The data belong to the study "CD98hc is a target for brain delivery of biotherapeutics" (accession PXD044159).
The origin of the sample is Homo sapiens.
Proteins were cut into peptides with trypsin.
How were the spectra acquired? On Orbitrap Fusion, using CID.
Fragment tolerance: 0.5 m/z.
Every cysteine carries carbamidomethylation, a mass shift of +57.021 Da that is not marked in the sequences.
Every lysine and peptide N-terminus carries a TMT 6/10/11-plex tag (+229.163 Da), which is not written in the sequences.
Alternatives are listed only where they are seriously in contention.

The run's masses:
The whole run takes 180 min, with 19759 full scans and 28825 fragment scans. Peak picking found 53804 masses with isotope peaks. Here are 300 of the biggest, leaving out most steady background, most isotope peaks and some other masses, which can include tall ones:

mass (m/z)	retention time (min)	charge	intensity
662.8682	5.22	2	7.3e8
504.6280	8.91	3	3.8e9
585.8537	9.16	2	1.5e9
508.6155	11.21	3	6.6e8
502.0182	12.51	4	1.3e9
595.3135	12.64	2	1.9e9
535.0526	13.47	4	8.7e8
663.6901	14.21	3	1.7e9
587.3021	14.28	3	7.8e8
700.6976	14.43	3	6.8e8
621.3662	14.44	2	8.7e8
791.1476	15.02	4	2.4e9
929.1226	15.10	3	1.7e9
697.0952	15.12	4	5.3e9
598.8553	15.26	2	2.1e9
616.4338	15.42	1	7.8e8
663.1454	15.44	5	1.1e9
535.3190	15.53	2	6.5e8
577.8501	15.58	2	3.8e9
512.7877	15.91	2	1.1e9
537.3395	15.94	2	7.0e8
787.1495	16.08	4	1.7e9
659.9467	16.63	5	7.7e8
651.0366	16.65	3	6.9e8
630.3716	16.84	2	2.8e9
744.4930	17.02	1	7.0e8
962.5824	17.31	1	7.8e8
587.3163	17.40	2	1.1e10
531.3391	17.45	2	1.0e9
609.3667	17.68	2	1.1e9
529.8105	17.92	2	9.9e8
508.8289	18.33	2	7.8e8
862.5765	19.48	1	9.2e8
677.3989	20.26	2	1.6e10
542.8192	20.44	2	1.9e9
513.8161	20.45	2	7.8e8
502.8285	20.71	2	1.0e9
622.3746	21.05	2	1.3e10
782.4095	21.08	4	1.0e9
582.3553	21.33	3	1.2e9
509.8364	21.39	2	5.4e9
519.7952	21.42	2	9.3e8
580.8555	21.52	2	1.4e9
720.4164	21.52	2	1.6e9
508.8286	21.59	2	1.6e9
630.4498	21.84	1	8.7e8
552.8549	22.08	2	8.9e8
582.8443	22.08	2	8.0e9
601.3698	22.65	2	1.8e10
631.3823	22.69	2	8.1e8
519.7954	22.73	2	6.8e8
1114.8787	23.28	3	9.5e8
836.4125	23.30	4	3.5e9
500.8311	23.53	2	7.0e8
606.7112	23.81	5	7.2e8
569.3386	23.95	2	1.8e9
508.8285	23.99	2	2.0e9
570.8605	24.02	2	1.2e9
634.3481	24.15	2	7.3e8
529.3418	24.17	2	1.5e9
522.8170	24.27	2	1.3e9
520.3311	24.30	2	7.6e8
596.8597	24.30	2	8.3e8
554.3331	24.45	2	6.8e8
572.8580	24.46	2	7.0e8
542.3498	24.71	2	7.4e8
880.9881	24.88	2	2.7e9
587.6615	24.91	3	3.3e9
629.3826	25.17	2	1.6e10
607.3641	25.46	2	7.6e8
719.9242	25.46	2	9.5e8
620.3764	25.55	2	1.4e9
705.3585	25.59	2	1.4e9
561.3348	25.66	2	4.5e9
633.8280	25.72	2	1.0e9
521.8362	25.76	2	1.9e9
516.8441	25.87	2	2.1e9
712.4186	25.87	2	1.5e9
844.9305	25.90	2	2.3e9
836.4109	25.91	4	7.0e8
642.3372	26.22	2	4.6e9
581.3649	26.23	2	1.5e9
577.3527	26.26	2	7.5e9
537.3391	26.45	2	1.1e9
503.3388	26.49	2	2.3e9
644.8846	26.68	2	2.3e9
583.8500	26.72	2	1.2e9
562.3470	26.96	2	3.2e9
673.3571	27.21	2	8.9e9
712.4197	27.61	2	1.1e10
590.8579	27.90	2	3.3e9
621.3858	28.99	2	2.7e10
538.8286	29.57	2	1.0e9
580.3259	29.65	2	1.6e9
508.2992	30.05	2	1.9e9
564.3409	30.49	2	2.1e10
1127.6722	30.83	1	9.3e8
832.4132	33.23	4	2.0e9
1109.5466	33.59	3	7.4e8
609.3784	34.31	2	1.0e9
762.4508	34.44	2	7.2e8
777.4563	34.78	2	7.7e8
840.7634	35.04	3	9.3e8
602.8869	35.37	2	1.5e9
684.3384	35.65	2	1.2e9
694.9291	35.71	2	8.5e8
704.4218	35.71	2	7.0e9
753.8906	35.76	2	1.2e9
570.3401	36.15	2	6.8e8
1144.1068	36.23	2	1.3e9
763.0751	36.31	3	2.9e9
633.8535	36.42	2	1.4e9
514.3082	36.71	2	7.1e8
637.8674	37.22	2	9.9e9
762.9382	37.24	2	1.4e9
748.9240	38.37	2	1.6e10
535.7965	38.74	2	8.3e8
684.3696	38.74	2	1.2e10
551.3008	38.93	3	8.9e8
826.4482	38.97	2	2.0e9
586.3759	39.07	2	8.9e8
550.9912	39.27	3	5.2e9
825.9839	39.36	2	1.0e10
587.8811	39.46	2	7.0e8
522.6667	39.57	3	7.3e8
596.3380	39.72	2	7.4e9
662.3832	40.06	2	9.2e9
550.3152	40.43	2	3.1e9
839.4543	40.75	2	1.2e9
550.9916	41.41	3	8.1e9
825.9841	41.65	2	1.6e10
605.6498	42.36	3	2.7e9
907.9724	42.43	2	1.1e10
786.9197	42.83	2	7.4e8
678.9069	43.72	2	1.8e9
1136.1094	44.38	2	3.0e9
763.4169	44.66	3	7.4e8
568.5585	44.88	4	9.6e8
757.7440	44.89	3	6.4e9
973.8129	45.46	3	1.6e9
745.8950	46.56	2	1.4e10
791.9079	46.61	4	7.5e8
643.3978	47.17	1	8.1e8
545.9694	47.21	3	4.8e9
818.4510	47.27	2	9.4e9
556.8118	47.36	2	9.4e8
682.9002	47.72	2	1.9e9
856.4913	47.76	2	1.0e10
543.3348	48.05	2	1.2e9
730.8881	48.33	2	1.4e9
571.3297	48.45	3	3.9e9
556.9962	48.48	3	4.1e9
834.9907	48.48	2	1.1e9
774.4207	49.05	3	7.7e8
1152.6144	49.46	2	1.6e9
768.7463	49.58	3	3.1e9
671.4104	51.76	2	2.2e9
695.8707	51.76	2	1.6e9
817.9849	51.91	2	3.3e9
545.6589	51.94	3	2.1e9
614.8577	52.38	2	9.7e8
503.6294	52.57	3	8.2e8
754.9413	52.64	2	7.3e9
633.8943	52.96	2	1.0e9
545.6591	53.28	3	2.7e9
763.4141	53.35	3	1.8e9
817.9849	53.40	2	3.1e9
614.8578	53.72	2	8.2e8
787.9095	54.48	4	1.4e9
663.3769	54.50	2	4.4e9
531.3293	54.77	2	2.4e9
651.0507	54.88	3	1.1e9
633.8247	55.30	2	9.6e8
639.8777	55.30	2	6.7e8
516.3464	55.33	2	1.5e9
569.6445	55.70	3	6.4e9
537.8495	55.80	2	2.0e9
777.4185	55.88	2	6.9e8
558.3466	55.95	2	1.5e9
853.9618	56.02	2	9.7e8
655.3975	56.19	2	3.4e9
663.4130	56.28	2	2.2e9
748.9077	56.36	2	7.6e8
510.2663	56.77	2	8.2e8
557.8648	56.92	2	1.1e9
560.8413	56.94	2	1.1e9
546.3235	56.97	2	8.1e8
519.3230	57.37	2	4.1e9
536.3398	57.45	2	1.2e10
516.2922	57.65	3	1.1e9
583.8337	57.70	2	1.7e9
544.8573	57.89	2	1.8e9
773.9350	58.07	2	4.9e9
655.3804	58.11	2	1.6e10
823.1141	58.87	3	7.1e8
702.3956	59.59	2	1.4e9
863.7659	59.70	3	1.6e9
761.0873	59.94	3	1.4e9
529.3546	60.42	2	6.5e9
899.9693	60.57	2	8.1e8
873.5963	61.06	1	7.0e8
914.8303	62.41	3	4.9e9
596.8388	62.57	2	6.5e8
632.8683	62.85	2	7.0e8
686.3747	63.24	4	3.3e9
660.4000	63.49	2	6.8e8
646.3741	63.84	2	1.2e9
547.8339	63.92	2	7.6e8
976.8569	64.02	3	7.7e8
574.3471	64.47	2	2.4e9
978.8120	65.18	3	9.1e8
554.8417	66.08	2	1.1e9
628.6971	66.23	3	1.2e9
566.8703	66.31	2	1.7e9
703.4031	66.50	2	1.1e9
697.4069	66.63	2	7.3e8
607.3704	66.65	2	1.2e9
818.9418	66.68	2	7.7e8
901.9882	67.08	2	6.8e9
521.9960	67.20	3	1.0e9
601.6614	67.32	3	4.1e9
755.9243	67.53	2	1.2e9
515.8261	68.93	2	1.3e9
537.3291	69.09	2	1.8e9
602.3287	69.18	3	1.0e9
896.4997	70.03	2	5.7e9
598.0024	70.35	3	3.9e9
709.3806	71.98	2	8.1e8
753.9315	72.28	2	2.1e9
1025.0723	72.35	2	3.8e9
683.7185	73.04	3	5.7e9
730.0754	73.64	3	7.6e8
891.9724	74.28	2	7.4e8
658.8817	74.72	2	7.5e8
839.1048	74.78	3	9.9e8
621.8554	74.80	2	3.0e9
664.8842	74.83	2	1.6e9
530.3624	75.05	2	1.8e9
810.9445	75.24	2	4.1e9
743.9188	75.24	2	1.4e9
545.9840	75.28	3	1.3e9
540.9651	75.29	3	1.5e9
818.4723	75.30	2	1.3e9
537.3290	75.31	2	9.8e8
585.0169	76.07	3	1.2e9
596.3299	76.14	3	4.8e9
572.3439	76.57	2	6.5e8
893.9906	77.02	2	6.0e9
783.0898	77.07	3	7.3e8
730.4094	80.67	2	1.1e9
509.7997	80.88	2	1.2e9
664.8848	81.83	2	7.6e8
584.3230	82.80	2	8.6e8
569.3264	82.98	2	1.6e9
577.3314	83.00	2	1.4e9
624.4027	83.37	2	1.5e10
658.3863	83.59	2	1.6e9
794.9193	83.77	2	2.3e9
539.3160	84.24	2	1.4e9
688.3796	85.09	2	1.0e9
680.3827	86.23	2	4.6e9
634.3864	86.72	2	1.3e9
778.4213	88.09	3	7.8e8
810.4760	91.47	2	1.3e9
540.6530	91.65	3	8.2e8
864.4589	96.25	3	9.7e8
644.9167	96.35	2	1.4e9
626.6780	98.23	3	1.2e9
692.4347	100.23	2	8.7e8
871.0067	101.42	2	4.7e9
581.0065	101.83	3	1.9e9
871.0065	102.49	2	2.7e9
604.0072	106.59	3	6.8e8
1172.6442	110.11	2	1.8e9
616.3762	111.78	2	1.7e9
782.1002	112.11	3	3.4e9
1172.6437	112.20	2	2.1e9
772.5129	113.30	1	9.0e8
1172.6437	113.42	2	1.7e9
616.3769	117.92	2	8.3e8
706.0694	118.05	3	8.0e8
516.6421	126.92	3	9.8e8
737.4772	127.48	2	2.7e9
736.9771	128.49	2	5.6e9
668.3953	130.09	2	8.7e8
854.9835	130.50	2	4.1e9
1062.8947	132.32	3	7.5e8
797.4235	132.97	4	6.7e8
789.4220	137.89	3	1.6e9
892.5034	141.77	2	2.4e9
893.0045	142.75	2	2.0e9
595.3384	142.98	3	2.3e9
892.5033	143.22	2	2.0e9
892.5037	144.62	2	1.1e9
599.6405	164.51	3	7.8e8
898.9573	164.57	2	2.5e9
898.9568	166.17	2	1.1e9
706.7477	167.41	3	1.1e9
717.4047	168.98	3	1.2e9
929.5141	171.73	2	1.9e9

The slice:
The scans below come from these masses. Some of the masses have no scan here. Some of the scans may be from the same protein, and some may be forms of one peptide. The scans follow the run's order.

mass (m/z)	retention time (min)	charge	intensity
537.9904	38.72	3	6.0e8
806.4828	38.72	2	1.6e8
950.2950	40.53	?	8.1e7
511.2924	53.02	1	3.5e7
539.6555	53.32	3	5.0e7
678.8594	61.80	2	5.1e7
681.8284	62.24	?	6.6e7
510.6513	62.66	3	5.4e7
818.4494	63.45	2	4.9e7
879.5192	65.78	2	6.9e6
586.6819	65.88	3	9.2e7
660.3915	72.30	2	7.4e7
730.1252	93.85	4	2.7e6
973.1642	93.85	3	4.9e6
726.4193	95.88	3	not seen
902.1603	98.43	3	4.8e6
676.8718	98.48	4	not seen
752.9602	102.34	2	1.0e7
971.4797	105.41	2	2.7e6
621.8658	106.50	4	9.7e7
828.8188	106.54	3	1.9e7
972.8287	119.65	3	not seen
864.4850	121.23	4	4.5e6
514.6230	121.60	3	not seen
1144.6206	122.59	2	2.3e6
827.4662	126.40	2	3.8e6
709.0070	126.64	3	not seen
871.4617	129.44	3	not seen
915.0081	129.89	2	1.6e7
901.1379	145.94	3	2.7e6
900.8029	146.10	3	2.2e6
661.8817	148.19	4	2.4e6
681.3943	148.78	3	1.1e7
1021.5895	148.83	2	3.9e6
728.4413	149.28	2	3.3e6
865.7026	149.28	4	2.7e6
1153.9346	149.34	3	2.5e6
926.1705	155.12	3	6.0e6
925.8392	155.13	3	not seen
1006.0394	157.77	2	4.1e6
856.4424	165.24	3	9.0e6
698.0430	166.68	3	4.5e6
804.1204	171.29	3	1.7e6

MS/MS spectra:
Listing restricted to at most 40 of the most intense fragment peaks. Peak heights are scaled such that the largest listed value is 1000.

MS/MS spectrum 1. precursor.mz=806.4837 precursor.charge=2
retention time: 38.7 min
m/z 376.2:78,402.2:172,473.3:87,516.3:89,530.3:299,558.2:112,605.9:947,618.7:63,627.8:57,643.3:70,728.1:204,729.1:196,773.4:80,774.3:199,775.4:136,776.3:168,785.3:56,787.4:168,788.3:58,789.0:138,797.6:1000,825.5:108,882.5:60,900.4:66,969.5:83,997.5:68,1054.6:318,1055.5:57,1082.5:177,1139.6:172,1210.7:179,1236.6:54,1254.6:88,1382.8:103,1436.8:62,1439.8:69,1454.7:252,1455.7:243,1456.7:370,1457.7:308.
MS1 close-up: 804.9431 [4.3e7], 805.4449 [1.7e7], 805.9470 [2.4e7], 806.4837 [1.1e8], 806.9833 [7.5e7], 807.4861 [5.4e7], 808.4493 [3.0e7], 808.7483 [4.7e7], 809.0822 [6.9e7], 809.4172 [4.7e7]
Explained peaks:
y1+ 376.2
y2+ 473.3
y4+ 643.3
y6+ 787.4
y7+ 900.4
y8+ 997.5
y9+ 1054.6
y10+ 1210.7
y10++ 605.9
b2+ 402.2
b3+ 558.2
b6+ 825.5
b8+ 969.5
b9+ 1082.5
b10+ 1139.6
b11+ 1236.6
b11++ 618.7
y3+ or a3+ 530.3
p-H2O++ 797.6
y6+ 13C 788.3
y9+ 13C 1055.5
Rank 1: GDRGPIGSIGPK, 99%
Protein: Collagen alpha-3(VI) chain (COL6A3, P12111)

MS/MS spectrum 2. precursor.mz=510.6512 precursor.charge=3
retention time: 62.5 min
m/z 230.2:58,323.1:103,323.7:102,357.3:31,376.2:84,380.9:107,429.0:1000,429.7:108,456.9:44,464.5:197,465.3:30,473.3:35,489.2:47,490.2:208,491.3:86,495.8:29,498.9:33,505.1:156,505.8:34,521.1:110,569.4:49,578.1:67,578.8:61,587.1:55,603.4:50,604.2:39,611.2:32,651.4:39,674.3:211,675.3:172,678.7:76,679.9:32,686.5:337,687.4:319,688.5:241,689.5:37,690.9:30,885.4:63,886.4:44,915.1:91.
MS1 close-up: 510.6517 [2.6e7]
Explained peaks:
y1+ 376.2
y2+ 490.2
y3+ 603.4
y4+ 674.3
b5++ 429.0
b6++ 464.5
b7++ 521.1
y2-NH3+ 473.3
y6-NH3+ 885.4
b3-NH3+ 611.2
y2+ 13C 491.3
y6-NH3+ 13C 886.4
Rank 1: RQ[Deamidated]IIDAINK, 95%
Protein: Collagen alpha-3(VI) chain (COL6A3, P12111)

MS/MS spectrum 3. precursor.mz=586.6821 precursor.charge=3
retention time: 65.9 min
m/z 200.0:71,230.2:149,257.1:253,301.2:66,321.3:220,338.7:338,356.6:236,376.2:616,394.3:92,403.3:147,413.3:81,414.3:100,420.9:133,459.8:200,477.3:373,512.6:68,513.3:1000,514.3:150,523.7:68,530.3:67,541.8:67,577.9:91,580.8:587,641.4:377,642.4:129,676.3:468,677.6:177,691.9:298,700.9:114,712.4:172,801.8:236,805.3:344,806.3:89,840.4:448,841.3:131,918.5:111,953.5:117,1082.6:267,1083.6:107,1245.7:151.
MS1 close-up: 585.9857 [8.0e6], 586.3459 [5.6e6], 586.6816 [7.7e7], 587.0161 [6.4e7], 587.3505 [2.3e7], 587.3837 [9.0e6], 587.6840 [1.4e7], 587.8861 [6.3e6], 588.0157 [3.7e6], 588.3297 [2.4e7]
Explained peaks:
y1+ 376.2
y3+ 676.3
y3++ 338.7
y4+ 805.3
y4++ 403.3
y5+ 918.5
y5++ 459.8
y6++ 523.7
b1+ 301.2
b2+ 414.3
b4+ 641.4
b4++ 321.3
b5+ 712.4
b5++ 356.6
b6+ 840.4
b6++ 420.9
b7+ 953.5
b7++ 477.3
b8+ 1082.6
b8++ 541.8
b10++ 691.9
y2++ or b3++ 257.1
y2+ or b3+ 513.3
y8+ or b9+ 1245.7
p-H2O+++ 580.8
b4+ 13C 642.4
y4+ 13C 806.3
b6+ 13C 841.3
b8+ 13C 1083.6
Rank 1: ALVQAQLEYHK, 99%
Protein: Endophilin-A1 (SH3GL2, Q99962)

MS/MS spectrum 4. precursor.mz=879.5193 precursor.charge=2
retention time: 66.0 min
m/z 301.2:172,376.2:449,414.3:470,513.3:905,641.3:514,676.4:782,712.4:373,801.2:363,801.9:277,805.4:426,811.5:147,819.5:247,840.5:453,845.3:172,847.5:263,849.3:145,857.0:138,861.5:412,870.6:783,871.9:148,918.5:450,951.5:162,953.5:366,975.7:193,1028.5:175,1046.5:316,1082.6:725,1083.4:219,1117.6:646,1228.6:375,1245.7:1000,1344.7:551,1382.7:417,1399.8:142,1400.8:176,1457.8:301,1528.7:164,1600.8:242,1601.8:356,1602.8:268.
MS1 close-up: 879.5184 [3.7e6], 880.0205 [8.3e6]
Same neutral mass as scan 3, in a different charge state and at about the same time. The peaks in common include scan 3's b5+, b6+, b7+, b8+, y1+, y3+, y4+ and y5+.
Explained peaks:
y1+ 376.2
y3+ 676.4
y4+ 805.4
y5+ 918.5
y6+ 1046.5
y7+ 1117.6
y8+ 1245.7
y9+ 1344.7
y10+ 1457.8
b1+ 301.2
b2+ 414.3
b4+ 641.3
b5+ 712.4
b6+ 840.5
b7+ 953.5
b8+ 1082.6
b10+ 1382.7
y6-H2O+ 1028.5
y2+ or b3+ 513.3
b9-NH3+ or y8-NH3+ 1228.6
p-H2O++ 870.6
b8+ 13C 1083.4
Rank 1: ALVQAQLEYHK, 99%
Protein: Endophilin-A1 (SH3GL2, Q99962)

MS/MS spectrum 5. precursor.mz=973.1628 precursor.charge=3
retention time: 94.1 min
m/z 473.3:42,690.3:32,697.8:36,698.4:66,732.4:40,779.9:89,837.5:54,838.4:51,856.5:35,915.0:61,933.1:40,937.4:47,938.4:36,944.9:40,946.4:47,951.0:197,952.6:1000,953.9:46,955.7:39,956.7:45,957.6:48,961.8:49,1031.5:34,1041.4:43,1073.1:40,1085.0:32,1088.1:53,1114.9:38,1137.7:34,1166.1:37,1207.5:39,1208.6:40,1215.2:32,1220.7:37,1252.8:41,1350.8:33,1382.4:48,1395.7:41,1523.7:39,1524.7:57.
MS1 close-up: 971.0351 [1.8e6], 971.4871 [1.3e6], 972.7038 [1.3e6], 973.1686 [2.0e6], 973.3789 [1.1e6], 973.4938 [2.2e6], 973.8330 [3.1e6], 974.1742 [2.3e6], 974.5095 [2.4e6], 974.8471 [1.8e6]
Explained peaks:
y2+ 473.3
y5+ 732.4
y7+ 956.7
b4+ 690.3
b5+ 837.5
b9+ 1207.5
b11+ 1395.7
b12+ 1523.7
y17-H2O++ 933.1
Rank 1: MSLEFPTGDSTQPNGGLSHTGTPK, 90%
Protein: Endophilin-A1 (SH3GL2, Q99962)

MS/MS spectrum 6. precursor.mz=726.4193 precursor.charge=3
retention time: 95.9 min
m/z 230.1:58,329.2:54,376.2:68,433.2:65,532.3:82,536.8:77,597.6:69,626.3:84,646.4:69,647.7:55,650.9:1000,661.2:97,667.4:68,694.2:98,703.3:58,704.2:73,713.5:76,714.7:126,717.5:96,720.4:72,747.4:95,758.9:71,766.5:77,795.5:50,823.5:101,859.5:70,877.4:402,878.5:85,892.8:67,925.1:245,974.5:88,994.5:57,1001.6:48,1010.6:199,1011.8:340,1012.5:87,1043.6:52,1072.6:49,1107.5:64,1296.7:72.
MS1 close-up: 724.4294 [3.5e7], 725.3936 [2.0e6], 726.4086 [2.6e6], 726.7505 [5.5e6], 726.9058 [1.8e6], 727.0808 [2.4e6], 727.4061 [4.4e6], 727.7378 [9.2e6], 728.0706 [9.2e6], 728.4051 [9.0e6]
Explained peaks:
y1+ 376.2
y2+ 433.2
y3+ 532.3
y4+ 661.2
y6+ 877.4
y12++ 766.5
y15++ 925.1
b1+ 329.2
b4+ 646.4
b5+ 703.3
b8+ 1072.6
b8++ 536.8
b10++ 650.9
b11++ 694.2
b12++ 758.9
b13++ 823.5
y6-H2O+ 859.5
y7-H2O+ 974.5
p-H2O+++ 720.4
y6+ 13C 878.5
Rank 1: VFAVGVRNIDSEEVGK, 99%
Protein: Collagen alpha-3(VI) chain (COL6A3, P12111)

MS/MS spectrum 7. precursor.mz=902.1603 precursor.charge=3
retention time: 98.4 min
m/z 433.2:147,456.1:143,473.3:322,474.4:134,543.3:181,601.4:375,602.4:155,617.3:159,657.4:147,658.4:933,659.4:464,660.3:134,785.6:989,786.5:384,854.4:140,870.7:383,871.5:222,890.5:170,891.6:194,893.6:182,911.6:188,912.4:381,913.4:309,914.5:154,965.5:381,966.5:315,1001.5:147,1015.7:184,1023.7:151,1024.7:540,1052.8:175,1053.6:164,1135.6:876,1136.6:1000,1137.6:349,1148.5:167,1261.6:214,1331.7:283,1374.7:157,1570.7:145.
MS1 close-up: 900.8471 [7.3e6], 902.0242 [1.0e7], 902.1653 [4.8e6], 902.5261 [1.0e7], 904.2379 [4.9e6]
Explained peaks:
y2+ 433.2
y4+ 601.4
y5+ 658.4
y7+ 854.4
y8+ 911.6
y15++ 785.6
y17++ 870.7
b11+ 1135.6
b22++ 1052.8
b24++ 1136.6
b9+ or b20-H2O++ 965.5
y4+ 13C 602.4
y5+ 13C 659.4
Rank 1: GPLGP[Oxidation]AGGIGLP[Oxidation]GQSGSEGPVGPAGK, 20%; else GP[Oxidation]LGPAGGIGLP[Oxidation]GQSGSEGPVGPAGK, 20%
The doubt is over which residue is modified.
Protein: Collagen alpha-3(V) chain (COL5A3, P25940), if the peptide is right

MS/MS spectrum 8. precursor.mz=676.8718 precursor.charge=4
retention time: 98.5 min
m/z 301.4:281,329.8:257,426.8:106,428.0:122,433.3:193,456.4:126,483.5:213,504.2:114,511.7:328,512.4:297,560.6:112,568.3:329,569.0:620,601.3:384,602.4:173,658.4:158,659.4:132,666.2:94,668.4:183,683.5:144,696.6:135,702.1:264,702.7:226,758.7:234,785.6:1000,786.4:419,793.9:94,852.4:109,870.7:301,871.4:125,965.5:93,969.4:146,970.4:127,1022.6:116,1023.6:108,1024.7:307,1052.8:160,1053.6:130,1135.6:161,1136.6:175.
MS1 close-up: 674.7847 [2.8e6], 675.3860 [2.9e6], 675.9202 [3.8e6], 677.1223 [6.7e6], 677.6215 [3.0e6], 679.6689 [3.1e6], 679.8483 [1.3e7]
Explained peaks:
y2+ 433.3
y3+ 504.2
y4+ 601.3
y4++ 301.4
y5+ 658.4
y5++ 329.8
y7++ 428.0
y8++ 456.4
y15++ 785.6
y17++ 870.7
b8+ 852.4
b9+ 965.5
b9++ 483.5
b10+ 1022.6
b10++ 511.7
b11+ 1135.6
b22++ 1052.8
b24++ 1136.6
y4+ 13C 602.4
Rank 1: GPLGP[Oxidation]AGGIGLP[Oxidation]GQSGSEGPVGPAGK, 20%; else GP[Oxidation]LGPAGGIGLP[Oxidation]GQSGSEGPVGPAGK, 20%
The doubt is over which residue is modified.
Protein: Collagen alpha-3(V) chain (COL5A3, P25940), if the peptide is right

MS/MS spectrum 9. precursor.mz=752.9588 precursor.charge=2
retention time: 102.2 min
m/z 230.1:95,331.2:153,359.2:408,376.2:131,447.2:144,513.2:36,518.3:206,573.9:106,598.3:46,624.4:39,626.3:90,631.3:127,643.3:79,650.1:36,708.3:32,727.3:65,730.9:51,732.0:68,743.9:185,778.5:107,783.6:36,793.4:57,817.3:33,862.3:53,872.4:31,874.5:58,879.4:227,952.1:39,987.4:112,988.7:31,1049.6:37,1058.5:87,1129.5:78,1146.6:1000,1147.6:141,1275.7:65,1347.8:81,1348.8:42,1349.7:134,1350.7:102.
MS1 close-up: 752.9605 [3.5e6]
Explained peaks:
y1+ 376.2
y2+ 447.2
y3+ 518.3
y4+ 631.3
y5+ 778.5
y6+ 879.4
y8+ 1049.6
y9+ 1146.6
y9++ 573.9
b1+ 359.2
b3+ 513.2
b4+ 626.3
b5+ 727.3
b6+ 874.5
b7+ 987.4
b8+ 1058.5
b9+ 1129.5
a1+ 331.2
a4+ 598.3
p-H2O++ 743.9
y9+ 13C 1147.6
Rank 1: Q[Deamidated]PGITFIAAK, 99%
Protein: Cathepsin D (CTSD, P07339)

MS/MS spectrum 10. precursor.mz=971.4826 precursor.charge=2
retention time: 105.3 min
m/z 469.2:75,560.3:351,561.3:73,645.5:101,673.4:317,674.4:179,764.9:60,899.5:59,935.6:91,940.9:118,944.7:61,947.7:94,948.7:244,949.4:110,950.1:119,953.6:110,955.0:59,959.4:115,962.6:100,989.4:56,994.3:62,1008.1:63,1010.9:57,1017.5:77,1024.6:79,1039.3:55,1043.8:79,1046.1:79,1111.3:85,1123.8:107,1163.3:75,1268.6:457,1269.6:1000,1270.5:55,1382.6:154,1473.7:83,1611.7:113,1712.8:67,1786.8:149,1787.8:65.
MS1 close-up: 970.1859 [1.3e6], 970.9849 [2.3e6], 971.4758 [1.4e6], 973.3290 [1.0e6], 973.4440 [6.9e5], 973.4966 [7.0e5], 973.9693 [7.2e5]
Explained peaks:
y3+ 469.2
y9+ 1269.6
y10+ 1382.6
y12+ 1611.7
b3+ 560.3
b4+ 673.4
b6+ 899.5
b10+ 1473.7
a4+ 645.5
p-H2O++ 962.6
b3+ 13C 561.3
b4+ 13C 674.4
y9+ 13C 1270.5
Rank 1: TTQIPQ[Deamidated]WCVEYMR, 30%
Protein: ATP-dependent RNA helicase DHX15 (DHX15, O43143), if the peptide is right

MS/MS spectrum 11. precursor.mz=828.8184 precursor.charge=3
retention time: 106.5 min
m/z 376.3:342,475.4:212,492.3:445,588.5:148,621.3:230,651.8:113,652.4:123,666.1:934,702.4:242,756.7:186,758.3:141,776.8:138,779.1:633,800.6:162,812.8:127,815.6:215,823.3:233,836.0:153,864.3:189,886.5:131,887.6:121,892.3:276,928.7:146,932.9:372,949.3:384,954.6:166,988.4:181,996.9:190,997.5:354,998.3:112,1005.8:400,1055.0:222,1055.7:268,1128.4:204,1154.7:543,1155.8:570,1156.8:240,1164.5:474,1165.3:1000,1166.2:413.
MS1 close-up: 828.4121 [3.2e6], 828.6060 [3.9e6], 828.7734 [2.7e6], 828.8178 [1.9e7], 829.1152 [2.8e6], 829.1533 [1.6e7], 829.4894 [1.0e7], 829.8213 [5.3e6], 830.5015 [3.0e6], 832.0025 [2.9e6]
Explained peaks:
y1+ 376.3
y2+ 475.4
y3+ 588.5
y4+ 702.4
y5+ 815.6
y6+ 928.7
y8+ 1154.7
y9++ 756.7
y11++ 864.3
y12++ 932.9
y13++ 997.5
b2+ 492.3
b3+ 621.3
b4+ 758.3
b5+ 886.5
b7++ 666.1
b9++ 779.1
b11++ 892.3
b12++ 949.3
b13++ 1005.8
b14++ or y14++ 1055.0
Rank 1: FDEHQSKPEILNLVK, 99%
Protein: Collagen alpha-3(VI) chain (COL6A3, P12111)

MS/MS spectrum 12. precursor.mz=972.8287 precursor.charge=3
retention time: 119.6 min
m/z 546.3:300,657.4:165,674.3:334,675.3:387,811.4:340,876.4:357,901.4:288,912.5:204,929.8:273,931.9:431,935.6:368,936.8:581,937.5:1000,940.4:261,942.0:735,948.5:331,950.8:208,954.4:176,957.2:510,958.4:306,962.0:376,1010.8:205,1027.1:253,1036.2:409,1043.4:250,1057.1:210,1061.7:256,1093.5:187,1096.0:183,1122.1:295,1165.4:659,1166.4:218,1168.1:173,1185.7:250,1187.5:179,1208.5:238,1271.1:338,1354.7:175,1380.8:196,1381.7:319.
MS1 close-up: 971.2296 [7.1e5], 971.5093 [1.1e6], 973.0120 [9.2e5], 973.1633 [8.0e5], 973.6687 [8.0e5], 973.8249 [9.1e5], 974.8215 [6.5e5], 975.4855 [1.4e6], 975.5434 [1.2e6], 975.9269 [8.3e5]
Explained peaks:
y3+ 546.3
y4+ 674.3
y5+ 811.4
y7+ 1061.7
y8+ 1208.5
y13++ 876.4
b6+ 935.6
b7+ 1036.2
b8+ 1165.4
b17++ 1122.1
b20++ 1271.1
y7-H2O+ 1043.4
y4-NH3+ or b4-H2O+ 657.4
b4+ or b10++ 675.3
b8+ 13C 1166.4
Rank 1: PAYNPYTEPSMEVFSYHQGLK, 99%
Protein: Phenylalanine--tRNA ligase alpha subunit (FARSA, Q9Y285)

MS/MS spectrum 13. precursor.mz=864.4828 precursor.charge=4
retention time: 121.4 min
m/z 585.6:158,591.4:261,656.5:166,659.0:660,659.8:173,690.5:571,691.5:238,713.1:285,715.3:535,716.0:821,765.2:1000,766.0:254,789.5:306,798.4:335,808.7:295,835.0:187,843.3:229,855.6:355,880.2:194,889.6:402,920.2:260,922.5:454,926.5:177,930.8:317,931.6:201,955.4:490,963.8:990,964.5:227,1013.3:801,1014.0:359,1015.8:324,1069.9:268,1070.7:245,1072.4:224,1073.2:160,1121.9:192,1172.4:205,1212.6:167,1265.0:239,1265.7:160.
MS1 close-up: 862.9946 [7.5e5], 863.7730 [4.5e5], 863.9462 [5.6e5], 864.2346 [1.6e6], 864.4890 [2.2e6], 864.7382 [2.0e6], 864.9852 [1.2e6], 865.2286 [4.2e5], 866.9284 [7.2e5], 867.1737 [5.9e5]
Explained peaks:
y3+ 591.4
y4+ 690.5
y5+ 789.5
y6+ 926.5
y9+ 1212.6
y10++ 656.5
y11++ 713.1
y14++ 855.6
y15++ 920.2
y16++ 963.8
y17++ 1013.3
y18++ 1069.9
b10++ 585.6
b11++ 659.0
b12++ 715.3
b13++ 765.2
b14++ 808.7
b16++ 930.8
b18++ 1015.8
b19++ 1072.4
b20++ 1121.9
b21++ 1172.4
b23++ 1265.0
b24+++ 889.6
b25+++ 922.5
b26+++ 955.4
y4+ 13C 691.5
Rank 1: REVPVASGSGFIVSEDGLIVTNAHVVTNK picked at isotope +1, 85%
Protein: Serine protease HTRA1 (HTRA1, Q92743)

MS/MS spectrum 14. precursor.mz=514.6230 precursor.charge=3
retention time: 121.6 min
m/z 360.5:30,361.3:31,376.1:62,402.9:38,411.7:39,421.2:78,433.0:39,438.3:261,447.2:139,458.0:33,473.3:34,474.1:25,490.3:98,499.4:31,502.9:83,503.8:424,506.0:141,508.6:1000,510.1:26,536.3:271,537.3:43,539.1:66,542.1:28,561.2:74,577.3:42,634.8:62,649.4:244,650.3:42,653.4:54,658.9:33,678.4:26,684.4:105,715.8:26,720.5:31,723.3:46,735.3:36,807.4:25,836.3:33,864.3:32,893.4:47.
Explained peaks:
y3+ 421.2
y4+ 536.3
y5+ 649.4
y7+ 807.4
y8+ 864.3
b3+ 577.3
b4+ 678.4
b5+ 735.3
b6++ 411.7
b7+ 893.4
b7++ 447.2
b8++ 503.8
b10++ 634.8
b11++ 684.4
b7-H2O++ 438.3
p-H2O+++ 508.6
y4+ 13C 537.3
Rank 1: ALYTGSALDFVR, 99%
Protein: Collagen alpha-3(VI) chain (COL6A3, P12111)

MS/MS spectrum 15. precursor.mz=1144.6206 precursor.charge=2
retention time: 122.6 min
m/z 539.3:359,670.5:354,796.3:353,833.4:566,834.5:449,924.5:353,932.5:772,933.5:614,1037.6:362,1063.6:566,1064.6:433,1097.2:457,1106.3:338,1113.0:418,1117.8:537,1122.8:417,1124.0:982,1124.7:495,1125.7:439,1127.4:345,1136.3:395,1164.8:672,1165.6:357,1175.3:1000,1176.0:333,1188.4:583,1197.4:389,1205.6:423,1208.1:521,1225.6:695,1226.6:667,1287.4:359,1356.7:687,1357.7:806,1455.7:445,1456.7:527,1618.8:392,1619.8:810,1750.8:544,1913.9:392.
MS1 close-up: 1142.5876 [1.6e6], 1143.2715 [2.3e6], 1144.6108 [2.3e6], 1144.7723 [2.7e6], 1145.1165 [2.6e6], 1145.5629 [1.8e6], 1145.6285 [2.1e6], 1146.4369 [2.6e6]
Explained peaks:
y2+ 539.3
y4+ 796.3
y5+ 924.5
y6+ 1037.6
y7+ 1124.7
y8+ 1225.6
y9+ 1356.7
y10+ 1455.7
y11+ 1618.8
b4+ 670.5
b5+ 833.4
b6+ 932.5
b7+ 1063.6
b8+ 1164.8
b7+ 13C 1064.6
y7+ 13C 1125.7
y8+ 13C 1226.6
Rank 1: LAQQYVMTSLQQEYK, 99%
Protein: Focal adhesion kinase 1 (PTK2, Q05397)

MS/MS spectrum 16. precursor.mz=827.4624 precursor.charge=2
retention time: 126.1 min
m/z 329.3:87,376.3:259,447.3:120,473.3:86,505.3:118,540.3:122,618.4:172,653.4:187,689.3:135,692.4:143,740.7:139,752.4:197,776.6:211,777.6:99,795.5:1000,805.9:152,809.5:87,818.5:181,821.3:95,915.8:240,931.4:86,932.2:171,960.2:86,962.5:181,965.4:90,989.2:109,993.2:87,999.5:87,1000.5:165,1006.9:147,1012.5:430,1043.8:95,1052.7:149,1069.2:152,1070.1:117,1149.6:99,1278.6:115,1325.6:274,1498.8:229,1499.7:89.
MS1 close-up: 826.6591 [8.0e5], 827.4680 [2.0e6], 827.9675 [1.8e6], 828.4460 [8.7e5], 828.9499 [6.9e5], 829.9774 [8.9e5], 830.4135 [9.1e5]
Explained peaks:
y1+ 376.3
y2+ 505.3
y3+ 618.4
y4+ 689.3
y5+ 776.6
y6+ 962.5
y9+ 1325.6
b1+ 329.3
b4+ 692.4
b6+ 965.4
b8+ 1149.6
b9+ 1278.6
p-H2O++ 818.5
y5+ 13C 777.6
Rank 1: VFSEWSAIEK, 99%
Protein: Sorting nexin-4 (SNX4, O95219)

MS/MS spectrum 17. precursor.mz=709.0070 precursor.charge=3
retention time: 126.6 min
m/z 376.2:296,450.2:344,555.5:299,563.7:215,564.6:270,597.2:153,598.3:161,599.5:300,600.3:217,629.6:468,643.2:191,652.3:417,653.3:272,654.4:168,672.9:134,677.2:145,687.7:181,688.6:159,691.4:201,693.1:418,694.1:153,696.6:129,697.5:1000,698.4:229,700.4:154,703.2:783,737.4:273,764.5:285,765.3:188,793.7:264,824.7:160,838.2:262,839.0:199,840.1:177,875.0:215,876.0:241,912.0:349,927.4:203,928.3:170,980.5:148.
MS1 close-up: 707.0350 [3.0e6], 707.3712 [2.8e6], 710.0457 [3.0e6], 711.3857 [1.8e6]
Explained peaks:
y3+ 450.2
y4+ 597.2
y7+ 927.4
b3+ 652.3
b7++ 563.7
b8++ 599.5
b11++ 764.5
b12++ 838.2
Rank 1: FFQPTEM[Oxidation]ASQDFFQR picked at isotope +1, 35%
Protein: AP-2 complex subunit alpha-2 (AP2A2, O94973), if the peptide is right

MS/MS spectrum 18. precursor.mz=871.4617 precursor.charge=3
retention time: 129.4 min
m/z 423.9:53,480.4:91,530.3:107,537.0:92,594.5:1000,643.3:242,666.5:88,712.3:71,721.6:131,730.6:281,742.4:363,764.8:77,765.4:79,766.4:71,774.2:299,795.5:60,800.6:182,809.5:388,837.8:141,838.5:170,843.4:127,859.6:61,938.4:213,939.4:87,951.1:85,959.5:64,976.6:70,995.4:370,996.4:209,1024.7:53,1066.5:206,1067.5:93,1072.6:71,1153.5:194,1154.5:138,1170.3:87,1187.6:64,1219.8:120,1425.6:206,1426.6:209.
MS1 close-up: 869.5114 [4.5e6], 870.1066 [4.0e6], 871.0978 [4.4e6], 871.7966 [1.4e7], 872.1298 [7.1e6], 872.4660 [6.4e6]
Explained peaks:
y5+ 712.3
y7+ 938.4
y8+ 995.4
y9+ 1066.5
y10+ 1153.5
y13+ 1425.6
b5++ 423.9
b6+ 959.5
b6++ 480.4
b7+ 1072.6
b7++ 537.0
b8+ 1187.6
b8++ 594.5
b10++ 666.5
b11++ 730.6
b12++ 774.2
b13++ 809.5
b14++ 837.8
b16++ 951.1
b17++ 1024.7
b19++ 1170.3
b20++ 1219.8
b11-H2O++ 721.6
b12-H2O++ 764.8
b13-H2O++ 800.6
y7+ 13C 939.4
y8+ 13C 996.4
y9+ 13C 1067.5
y10+ 13C 1154.5
y13+ 13C 1426.6
Rank 1: RDVVFLIDGSQSAGPEFQYVR, 99%
Protein: Collagen alpha-3(VI) chain (COL6A3, P12111)

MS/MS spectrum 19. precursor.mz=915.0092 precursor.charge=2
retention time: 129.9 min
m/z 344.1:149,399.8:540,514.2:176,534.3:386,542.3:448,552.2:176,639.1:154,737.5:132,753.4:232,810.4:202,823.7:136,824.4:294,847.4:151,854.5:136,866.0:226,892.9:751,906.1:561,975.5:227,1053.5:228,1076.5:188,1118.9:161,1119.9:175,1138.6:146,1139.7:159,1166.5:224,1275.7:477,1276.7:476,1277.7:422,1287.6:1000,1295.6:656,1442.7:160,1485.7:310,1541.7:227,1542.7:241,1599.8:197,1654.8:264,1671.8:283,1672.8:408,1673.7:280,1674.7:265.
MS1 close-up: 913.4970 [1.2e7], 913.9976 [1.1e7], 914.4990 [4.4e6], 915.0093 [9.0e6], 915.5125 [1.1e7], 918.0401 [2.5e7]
Explained peaks:
y4+ 534.3
y7+ 847.4
y9+ 975.5
y10+ 1076.5
y12+ 1287.6
y14+ 1485.7
y15+ 1542.7
b2+ 344.1
b4+ 542.3
b6+ 753.4
b7+ 854.5
b10+ 1053.5
b11+ 1166.5
b12+ 1295.6
b13+ 1442.7
b14+ 1541.7
b15+ 1654.8
a4+ 514.2
a11+ 1138.6
p-H2O++ 906.1
Rank 1: GGPTPNTGAALEFVLR, 99%
Protein: Collagen alpha-3(VI) chain (COL6A3, P12111)

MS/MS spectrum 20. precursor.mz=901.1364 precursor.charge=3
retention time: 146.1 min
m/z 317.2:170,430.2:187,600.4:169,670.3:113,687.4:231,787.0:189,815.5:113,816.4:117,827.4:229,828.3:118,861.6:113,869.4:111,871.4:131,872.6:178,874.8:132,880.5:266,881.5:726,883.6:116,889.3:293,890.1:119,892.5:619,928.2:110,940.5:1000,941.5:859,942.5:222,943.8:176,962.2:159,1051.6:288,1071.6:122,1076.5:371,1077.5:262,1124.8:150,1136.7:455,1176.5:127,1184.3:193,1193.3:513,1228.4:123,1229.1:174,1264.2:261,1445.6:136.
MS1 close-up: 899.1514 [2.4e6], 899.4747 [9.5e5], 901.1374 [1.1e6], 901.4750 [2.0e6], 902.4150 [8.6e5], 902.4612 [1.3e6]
Explained peaks:
y3+ 317.2
y4+ 430.2
y6+ 600.4
y7+ 687.4
y8+ 815.5
y10+ 1077.5
y11+ 1176.5
y17++ 881.5
b5+ 827.4
b6+ 940.5
b15++ 943.8
b17++ 1051.6
b19++ 1136.7
b20++ 1193.3
b21++ 1228.4
b22++ 1264.2
y17-H2O++ 872.6
b14-H2O++ 861.6
b20-H2O++ 1184.3
y7-NH3+ or b10++ 670.3
b5+ 13C 828.3
Rank 1: WNPEALPSNTGEVN[Deamidated]FQSGIIAAR, 65%; else WNPEALPSNTGEVNFQ[Deamidated]SGIIAAR, 15%; else WNPEALPSN[Deamidated]TGEVNFQSGIIAAR, 10%
The doubt is over which residue is modified.
Protein: Glycogen debranching enzyme (AGL, P35573)

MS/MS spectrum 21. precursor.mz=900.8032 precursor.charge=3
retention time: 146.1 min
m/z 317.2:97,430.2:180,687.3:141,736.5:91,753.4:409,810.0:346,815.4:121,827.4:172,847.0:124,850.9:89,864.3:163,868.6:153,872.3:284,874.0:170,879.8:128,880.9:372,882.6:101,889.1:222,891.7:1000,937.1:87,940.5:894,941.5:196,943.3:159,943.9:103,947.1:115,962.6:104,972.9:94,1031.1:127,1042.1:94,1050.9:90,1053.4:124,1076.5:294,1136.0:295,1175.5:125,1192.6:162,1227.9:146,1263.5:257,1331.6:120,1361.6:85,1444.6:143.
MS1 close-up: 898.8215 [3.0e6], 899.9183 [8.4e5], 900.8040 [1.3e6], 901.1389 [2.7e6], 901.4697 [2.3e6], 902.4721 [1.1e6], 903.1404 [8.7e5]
Explained peaks:
y3+ 317.2
y4+ 430.2
y7+ 687.3
y8+ 815.4
y9+ 962.6
y10+ 1076.5
y11+ 1175.5
y13+ 1361.6
y17++ 880.9
y19++ 972.9
b5+ 827.4
b6+ 940.5
b15++ 943.3
b17++ 1050.9
b19++ 1136.0
b20++ 1192.6
b22++ 1263.5
b17-H2O++ 1042.1
b6+ 13C 941.5
Rank 1: WNPEALPSNTGEVNFQSGIIAAR, 99%
Protein: Glycogen debranching enzyme (AGL, P35573)

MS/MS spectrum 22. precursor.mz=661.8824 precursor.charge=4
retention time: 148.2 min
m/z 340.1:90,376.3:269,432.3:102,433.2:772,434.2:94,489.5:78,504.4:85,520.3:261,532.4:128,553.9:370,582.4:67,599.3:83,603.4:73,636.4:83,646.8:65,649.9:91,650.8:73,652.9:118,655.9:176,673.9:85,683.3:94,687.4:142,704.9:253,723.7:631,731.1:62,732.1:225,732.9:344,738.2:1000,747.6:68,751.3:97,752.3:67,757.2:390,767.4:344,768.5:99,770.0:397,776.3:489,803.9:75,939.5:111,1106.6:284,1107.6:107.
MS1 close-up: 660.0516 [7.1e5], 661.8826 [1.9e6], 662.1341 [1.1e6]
Explained peaks:
y1+ 376.3
y2+ 433.2
y3+ 532.4
y4+ 603.4
y12++ 636.4
y15++ 770.0
y18++ 939.5
b3+ 599.3
b5+ 767.4
b7++ 489.5
b8++ 553.9
b11++ 687.4
b12++ 731.1
y13-H2O++ 655.9
b3-NH3+ 582.4
b8+ or b21++ 1106.6
y2+ 13C 434.2
b5+ 13C 768.5
Rank 1: QLQPAPLEPLGSPDAGLGAAVGK, 90%
Protein: Sorting nexin-4 (SNX4, O95219)

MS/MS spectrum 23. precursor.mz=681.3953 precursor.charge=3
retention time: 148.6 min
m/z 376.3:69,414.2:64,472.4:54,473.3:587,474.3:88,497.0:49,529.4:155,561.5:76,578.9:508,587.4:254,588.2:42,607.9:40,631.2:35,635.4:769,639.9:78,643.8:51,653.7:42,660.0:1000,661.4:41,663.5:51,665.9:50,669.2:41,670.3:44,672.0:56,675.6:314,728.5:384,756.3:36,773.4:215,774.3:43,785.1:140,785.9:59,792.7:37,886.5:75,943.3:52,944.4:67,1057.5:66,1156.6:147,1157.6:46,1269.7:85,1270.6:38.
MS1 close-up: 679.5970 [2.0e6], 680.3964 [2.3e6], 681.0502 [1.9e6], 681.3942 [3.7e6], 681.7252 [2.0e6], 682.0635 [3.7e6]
Explained peaks:
y1+ 376.3
y2+ 473.3
y3+ 587.4
y4+ 773.4
y5+ 886.5
y8++ 607.9
b8+ 944.4
b9+ 1057.5
b9++ 529.4
b10+ 1156.6
b10++ 578.9
b11+ 1269.7
b11++ 635.4
b12++ 728.5
p-H2O+++ 675.6
y2+ 13C 474.3
y3+ 13C 588.2
y4+ 13C 774.3
b10+ 13C 1157.6
b11+ 13C 1270.6
Rank 1: VAVGSDADLVIWNPK, 99%
Protein: Dihydropyrimidinase-related protein 4 (DPYSL4, O14531)

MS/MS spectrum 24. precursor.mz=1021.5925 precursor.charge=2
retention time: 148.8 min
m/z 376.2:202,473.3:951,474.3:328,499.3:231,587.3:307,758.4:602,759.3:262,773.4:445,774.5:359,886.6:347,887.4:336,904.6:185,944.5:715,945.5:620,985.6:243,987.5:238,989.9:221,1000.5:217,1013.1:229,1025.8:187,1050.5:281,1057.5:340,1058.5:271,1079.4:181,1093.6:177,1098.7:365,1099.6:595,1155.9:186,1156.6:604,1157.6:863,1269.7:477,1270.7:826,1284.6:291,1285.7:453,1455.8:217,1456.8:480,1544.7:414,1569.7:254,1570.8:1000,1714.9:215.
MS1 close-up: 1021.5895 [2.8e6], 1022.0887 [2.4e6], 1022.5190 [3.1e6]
Same neutral mass as scan 23, at another charge and at about the same time. The peaks in common include that scan's b9+, b10+, b11+, y1+, y2+, y3+, y4+ and y5+.
Explained peaks:
y1+ 376.2
y2+ 473.3
y3+ 587.3
y4+ 773.4
y5+ 886.6
y6+ 985.6
y7+ 1098.7
y9+ 1284.6
b3+ 499.3
b6+ 758.4
b8+ 944.5
b9+ 1057.5
b10+ 1156.6
b11+ 1269.7
b12+ 1455.8
b13+ 1569.7
y2+ 13C 474.3
b6+ 13C 759.3
b9+ 13C 1058.5
Rank 1: VAVGSDADLVIWNPK, 99%
Protein: Dihydropyrimidinase-related protein 4 (DPYSL4, O14531)

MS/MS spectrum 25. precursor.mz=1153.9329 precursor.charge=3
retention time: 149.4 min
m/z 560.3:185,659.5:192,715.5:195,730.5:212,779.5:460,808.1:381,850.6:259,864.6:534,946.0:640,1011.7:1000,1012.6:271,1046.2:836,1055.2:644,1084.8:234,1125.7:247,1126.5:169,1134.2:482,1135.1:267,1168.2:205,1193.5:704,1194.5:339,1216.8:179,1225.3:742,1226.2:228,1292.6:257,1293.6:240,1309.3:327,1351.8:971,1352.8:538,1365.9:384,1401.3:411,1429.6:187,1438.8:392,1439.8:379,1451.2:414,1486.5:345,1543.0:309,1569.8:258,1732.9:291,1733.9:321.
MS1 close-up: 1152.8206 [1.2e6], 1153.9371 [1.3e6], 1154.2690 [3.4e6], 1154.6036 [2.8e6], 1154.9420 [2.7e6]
Explained peaks:
y4+ 659.5
y5+ 730.5
y8+ 1011.7
y9+ 1125.7
y11+ 1351.8
y12+ 1438.8
y13+ 1569.8
y14+ 1732.9
y18++ 1084.8
y19++ 1134.2
b9+ 1193.5
b10+ 1292.6
b11+ 1429.6
b11++ 715.5
b12++ 779.5
b13++ 808.1
b14++ 864.6
b15++ 946.0
b17++ 1055.2
b19++ 1168.2
b20++ 1225.3
b22++ 1309.3
b23++ 1365.9
b24++ 1401.3
b26++ 1486.5
b27++ 1543.0
b3+ or y3+ 560.3
y8+ 13C 1012.6
y9+ 13C 1126.5
b9+ 13C 1194.5
y11+ 13C 1352.8
y12+ 13C 1439.8
y14+ 13C 1733.9
Rank 1: CIGEGQFGDVHQGIYMSPENPALAVAIK, 99%
Protein: Focal adhesion kinase 1 (PTK2, Q05397)

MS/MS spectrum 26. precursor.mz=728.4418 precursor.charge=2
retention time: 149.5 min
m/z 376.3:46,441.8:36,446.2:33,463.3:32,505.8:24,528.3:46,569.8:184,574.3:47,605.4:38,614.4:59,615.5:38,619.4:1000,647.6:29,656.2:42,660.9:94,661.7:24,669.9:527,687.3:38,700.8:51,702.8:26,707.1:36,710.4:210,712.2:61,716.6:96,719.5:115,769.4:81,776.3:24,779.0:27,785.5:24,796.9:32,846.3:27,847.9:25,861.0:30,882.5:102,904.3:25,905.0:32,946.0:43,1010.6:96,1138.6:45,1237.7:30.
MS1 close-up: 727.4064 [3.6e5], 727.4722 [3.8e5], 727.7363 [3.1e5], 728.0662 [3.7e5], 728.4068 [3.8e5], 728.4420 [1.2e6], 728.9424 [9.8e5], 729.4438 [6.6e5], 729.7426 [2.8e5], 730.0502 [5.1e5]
Explained peaks:
y4+ 446.2
y5+ 574.3
y6+ 687.3
b3+ 528.3
b4+ 656.2
b5+ 769.4
b6+ 882.5
b7+ 1010.6
b8+ 1138.6
b9+ 1237.7
p-H2O++ 719.5
Rank 1: QAVQILQQVTV, 99%
Protein: Endophilin-A1 (SH3GL2, Q99962)

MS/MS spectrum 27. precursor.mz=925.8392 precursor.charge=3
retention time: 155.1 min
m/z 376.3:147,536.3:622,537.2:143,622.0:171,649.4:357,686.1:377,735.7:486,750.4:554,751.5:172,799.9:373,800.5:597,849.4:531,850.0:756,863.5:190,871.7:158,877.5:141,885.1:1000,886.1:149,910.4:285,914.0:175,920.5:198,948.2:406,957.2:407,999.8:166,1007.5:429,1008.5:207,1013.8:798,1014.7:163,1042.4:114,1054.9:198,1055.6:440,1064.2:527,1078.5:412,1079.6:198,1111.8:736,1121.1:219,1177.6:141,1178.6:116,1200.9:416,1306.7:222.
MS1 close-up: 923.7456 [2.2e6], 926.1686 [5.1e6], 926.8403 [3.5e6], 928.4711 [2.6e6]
Explained peaks:
y1+ 376.3
y2+ 536.3
y3+ 649.4
y4+ 750.4
y5+ 863.5
y6+ 920.5
y7+ 1007.5
y8+ 1078.5
y9+ 1177.6
y10+ 1306.7
y16++ 999.8
b5+ 877.5
b8++ 622.0
b9++ 686.1
b10++ 735.7
b11++ 799.9
b12++ 849.4
b13++ 885.1
b15++ 957.2
b16++ 1013.8
b17++ 1064.2
b19++ 1200.9
b18-H2O++ 1111.8
y2+ 13C 537.2
y4+ 13C 751.5
y7+ 13C 1008.5
y8+ 13C 1079.6
y9+ 13C 1178.6
Rank 1: AYWQVHLDQVEVASGLTLCK, 99%
Protein: Cathepsin D (CTSD, P07339)

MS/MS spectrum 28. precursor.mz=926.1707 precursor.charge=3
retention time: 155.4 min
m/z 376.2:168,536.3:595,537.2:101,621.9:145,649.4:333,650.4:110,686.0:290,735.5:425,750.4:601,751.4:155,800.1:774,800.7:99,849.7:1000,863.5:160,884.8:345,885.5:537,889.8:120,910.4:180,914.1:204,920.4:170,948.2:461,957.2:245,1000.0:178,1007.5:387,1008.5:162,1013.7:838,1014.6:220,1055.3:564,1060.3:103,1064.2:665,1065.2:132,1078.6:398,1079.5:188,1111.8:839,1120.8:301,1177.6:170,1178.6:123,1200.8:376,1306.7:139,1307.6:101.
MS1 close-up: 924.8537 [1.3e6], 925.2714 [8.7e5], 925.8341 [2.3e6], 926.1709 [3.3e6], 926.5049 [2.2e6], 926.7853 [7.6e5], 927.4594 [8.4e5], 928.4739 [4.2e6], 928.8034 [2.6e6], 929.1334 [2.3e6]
Explained peaks:
y1+ 376.2
y2+ 536.3
y3+ 649.4
y4+ 750.4
y5+ 863.5
y6+ 920.4
y7+ 1007.5
y8+ 1078.6
y9+ 1177.6
y10+ 1306.7
y16++ 1000.0
b8++ 621.9
b9++ 686.0
b10++ 735.5
b11++ 800.1
b12++ 849.7
b13++ 884.8
b15++ 957.2
b16++ 1013.7
b17++ 1064.2
b18++ 1120.8
b19++ 1200.8
b15-H2O++ 948.2
b18-H2O++ 1111.8
y2+ 13C 537.2
y4+ 13C 751.4
y7+ 13C 1008.5
y8+ 13C 1079.5
y9+ 13C 1178.6
y10+ 13C 1307.6
Rank 1: AYWQVHLDQVEVASGLTLCK picked at isotope +1, 90%
Protein: Cathepsin D (CTSD, P07339)

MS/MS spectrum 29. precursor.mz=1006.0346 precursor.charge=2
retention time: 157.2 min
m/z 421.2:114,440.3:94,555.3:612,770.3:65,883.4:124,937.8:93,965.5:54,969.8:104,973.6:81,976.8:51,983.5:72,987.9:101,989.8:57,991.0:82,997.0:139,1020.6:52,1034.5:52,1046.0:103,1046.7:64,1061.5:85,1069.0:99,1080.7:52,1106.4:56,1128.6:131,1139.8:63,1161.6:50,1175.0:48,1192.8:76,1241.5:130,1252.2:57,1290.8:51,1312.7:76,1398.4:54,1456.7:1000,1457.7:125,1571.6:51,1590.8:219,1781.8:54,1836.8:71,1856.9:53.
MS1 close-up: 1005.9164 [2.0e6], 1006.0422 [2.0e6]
Explained peaks:
y3+ 421.2
y9+ 965.5
y10+ 1128.6
y11+ 1241.5
y12+ 1312.7
y14+ 1456.7
y15+ 1571.6
b2+ 440.3
b3+ 555.3
b6+ 770.3
b7+ 883.4
b8+ 1046.7
b14+ 1590.8
b16+ 1836.8
p-H2O++ 997.0
Rank 1: PLDGSALYTGSALDFVR, 99%
Protein: Collagen alpha-3(VI) chain (COL6A3, P12111)

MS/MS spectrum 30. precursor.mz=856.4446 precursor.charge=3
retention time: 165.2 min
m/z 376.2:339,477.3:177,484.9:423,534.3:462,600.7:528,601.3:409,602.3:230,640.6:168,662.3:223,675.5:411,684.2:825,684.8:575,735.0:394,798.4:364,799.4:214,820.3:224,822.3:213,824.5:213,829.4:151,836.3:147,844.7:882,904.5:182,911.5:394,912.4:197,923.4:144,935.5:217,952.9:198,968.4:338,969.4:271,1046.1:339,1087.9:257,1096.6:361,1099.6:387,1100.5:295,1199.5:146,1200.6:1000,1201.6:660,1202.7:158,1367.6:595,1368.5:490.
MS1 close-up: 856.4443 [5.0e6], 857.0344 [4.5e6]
Explained peaks:
y1+ 376.2
y2+ 477.3
y3+ 534.3
y4+ 662.3
y5+ 822.3
y6+ 969.4
y8+ 1199.5
y10+ 1367.6
y10++ 684.2
y11++ 735.0
y13++ 829.4
b5+ 798.4
b6+ 911.5
b7+ 968.4
b8+ 1099.6
b9+ 1200.6
b9++ 600.7
b17++ 1046.1
b18++ 1096.6
y13-NH3++ or y13-H2O++ 820.3
b18-H2O++ or b18-NH3++ 1087.9
b5+ 13C 799.4
b6+ 13C 912.4
b8+ 13C 1100.5
b9+ 13C 1201.6
y10+ 13C 1368.5
Rank 1: LQMPVLGMTPADDFCQGTK, 99%
Protein: Dihydropyrimidinase-related protein 4 (DPYSL4, O14531)

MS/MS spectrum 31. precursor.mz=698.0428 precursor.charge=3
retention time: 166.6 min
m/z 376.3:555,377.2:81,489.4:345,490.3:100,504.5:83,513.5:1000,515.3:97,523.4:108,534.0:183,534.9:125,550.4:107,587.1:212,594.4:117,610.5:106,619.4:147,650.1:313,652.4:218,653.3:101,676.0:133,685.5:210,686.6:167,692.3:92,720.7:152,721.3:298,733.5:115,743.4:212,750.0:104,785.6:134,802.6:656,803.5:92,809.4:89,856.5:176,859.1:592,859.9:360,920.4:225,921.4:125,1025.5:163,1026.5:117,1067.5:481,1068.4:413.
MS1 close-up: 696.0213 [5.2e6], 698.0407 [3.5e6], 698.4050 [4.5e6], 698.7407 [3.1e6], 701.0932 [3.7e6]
Explained peaks:
y1+ 376.3
y2+ 489.4
y3+ 652.4
y6+ 1025.5
y6++ 513.5
y7++ 587.1
b6+ 920.4
b7+ 1067.5
b10++ 721.3
b11++ 802.6
b12++ 859.1
p-H2O+++ 692.3
y1+ 13C 377.2
y2+ 13C 490.3
y3+ 13C 653.3
b6+ 13C 921.4
y6+ 13C 1026.5
b7+ 13C 1068.4
Rank 1: QFSNDVFPEFYLK, 90%
Protein: Collagen alpha-3(VI) chain (COL6A3, P12111)

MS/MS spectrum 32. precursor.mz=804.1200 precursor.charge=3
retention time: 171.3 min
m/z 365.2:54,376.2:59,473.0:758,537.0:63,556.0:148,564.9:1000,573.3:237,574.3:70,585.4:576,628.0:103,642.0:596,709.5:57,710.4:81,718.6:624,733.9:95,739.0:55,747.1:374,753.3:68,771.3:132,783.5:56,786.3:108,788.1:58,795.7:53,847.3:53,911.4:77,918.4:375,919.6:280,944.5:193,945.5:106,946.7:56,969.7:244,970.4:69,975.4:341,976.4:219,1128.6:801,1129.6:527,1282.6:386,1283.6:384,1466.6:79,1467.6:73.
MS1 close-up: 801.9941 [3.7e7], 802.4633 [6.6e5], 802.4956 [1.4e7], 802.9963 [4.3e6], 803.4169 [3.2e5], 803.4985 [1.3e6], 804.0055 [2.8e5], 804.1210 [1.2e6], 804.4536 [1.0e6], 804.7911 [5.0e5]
Explained peaks:
y1+ 376.2
y5+ 847.3
y6+ 944.5
y6++ 473.0
y8+ 1128.6
y8++ 564.9
y11++ 718.6
y12++ 747.1
b3+ 573.3
b5+ 771.3
b6+ 918.4
b7+ 975.4
b9++ 585.4
b10+ 1282.6
b10++ 642.0
b12+ 1466.6
b12++ 733.9
y11-H2O++ 709.5
b5-H2O+ 753.3
b3+ 13C 574.3
y6+ 13C 945.5
b7+ 13C 976.4
y8+ 13C 1129.6
b10+ 13C 1283.6
b12+ 13C 1467.6
Rank 1: EDVPTFGPPLPSPPVFQK, 90%
Protein: Rap1 GTPase-activating protein 2 (RAP1GAP2, Q684P5)

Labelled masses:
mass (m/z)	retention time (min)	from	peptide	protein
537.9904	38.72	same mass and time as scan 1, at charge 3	GDRGPIGSIGPK	COL6A3
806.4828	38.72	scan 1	GDRGPIGSIGPK	COL6A3
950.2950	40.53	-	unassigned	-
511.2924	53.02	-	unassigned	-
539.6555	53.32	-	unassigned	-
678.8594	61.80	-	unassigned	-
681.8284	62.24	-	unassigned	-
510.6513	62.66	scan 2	RQ[Deamidated]IIDAINK	COL6A3
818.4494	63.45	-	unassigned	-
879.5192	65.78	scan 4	ALVQAQLEYHK	SH3GL2
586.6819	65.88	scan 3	ALVQAQLEYHK	SH3GL2
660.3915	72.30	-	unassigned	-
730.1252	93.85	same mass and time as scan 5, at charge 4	MSLEFPTGDSTQPNGGLSHTGTPK	SH3GL2
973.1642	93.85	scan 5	MSLEFPTGDSTQPNGGLSHTGTPK	SH3GL2
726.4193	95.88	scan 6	VFAVGVRNIDSEEVGK	COL6A3
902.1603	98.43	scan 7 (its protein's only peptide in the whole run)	GPLGP[Oxidation]AGGIGLP[Oxidation]GQSGSEGPVGPAGK (only a guess)	COL5A3, if the peptide is right (rests on one peptide)
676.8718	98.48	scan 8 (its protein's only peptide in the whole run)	GPLGP[Oxidation]AGGIGLP[Oxidation]GQSGSEGPVGPAGK (only a guess)	COL5A3, if the peptide is right (rests on one peptide)
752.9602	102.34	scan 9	Q[Deamidated]PGITFIAAK	CTSD
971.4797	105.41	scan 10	TTQIPQ[Deamidated]WCVEYMR (only a guess)	DHX15, if the peptide is right
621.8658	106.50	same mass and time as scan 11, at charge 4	FDEHQSKPEILNLVK	COL6A3
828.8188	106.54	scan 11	FDEHQSKPEILNLVK	COL6A3
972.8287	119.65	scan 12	PAYNPYTEPSMEVFSYHQGLK	FARSA
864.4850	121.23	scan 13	REVPVASGSGFIVSEDGLIVTNAHVVTNK picked at isotope +1	HTRA1
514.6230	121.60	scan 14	ALYTGSALDFVR	COL6A3
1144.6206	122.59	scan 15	LAQQYVMTSLQQEYK	PTK2
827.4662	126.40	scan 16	VFSEWSAIEK	SNX4
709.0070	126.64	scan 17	FFQPTEM[Oxidation]ASQDFFQR picked at isotope +1 (only a guess)	AP2A2, if the peptide is right
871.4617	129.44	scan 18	RDVVFLIDGSQSAGPEFQYVR	COL6A3
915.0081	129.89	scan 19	GGPTPNTGAALEFVLR	COL6A3
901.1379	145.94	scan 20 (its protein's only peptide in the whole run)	WNPEALPSNTGEVN[Deamidated]FQSGIIAAR (site uncertain)	AGL (rests on one peptide)
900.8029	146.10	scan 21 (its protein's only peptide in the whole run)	WNPEALPSNTGEVNFQSGIIAAR	AGL (rests on one peptide)
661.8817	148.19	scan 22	QLQPAPLEPLGSPDAGLGAAVGK	SNX4
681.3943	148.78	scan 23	VAVGSDADLVIWNPK	DPYSL4
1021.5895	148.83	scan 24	VAVGSDADLVIWNPK	DPYSL4
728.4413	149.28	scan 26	QAVQILQQVTV	SH3GL2
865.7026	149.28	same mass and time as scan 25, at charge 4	CIGEGQFGDVHQGIYMSPENPALAVAIK	PTK2
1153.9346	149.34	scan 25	CIGEGQFGDVHQGIYMSPENPALAVAIK	PTK2
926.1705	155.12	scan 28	AYWQVHLDQVEVASGLTLCK picked at isotope +1	CTSD
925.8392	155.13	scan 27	AYWQVHLDQVEVASGLTLCK	CTSD
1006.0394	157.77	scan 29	PLDGSALYTGSALDFVR	COL6A3
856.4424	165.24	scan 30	LQMPVLGMTPADDFCQGTK	DPYSL4
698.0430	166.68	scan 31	QFSNDVFPEFYLK	COL6A3
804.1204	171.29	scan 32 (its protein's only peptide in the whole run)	EDVPTFGPPLPSPPVFQK	RAP1GAP2 (rests on one peptide)

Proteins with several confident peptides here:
- Scans 1, 2, 6, 11, 14, 18, 19, 29 and 31: 9 peptides of Collagen alpha-3(VI) chain (COL6A3, P12111). These scans cover residues 517-533, 890-904, 1102-1117, 1232-1252, 1479-1491, 1700-1708, 1773-1788 and 2041-2052 of its 3177 residues.
- Scans 3, 4, 5 and 26: 3 peptides of Endophilin-A1 (SH3GL2, Q99962). These scans cover residues 217-238 and 261-284 of its 352 residues.
- Scans 9, 27 and 28: 2 peptides of Cathepsin D (CTSD, P07339). These scans cover residues 185-194 and 268-287 of its 412 residues.
- Scans 15 and 25: 2 peptides of Focal adhesion kinase 1 (PTK2, Q05397). These scans cover residues 427-454 and 1003-1017 of its 1052 residues.
- Scans 16 and 22: 2 peptides of Sorting nexin-4 (SNX4, O95219). These scans cover residues 11-33 and 261-270 of its 450 residues.
- Scans 23, 24 and 30: 2 peptides of Dihydropyrimidinase-related protein 4 (DPYSL4, O14531). These scans cover residues 76-94 and 401-415 of its 572 residues.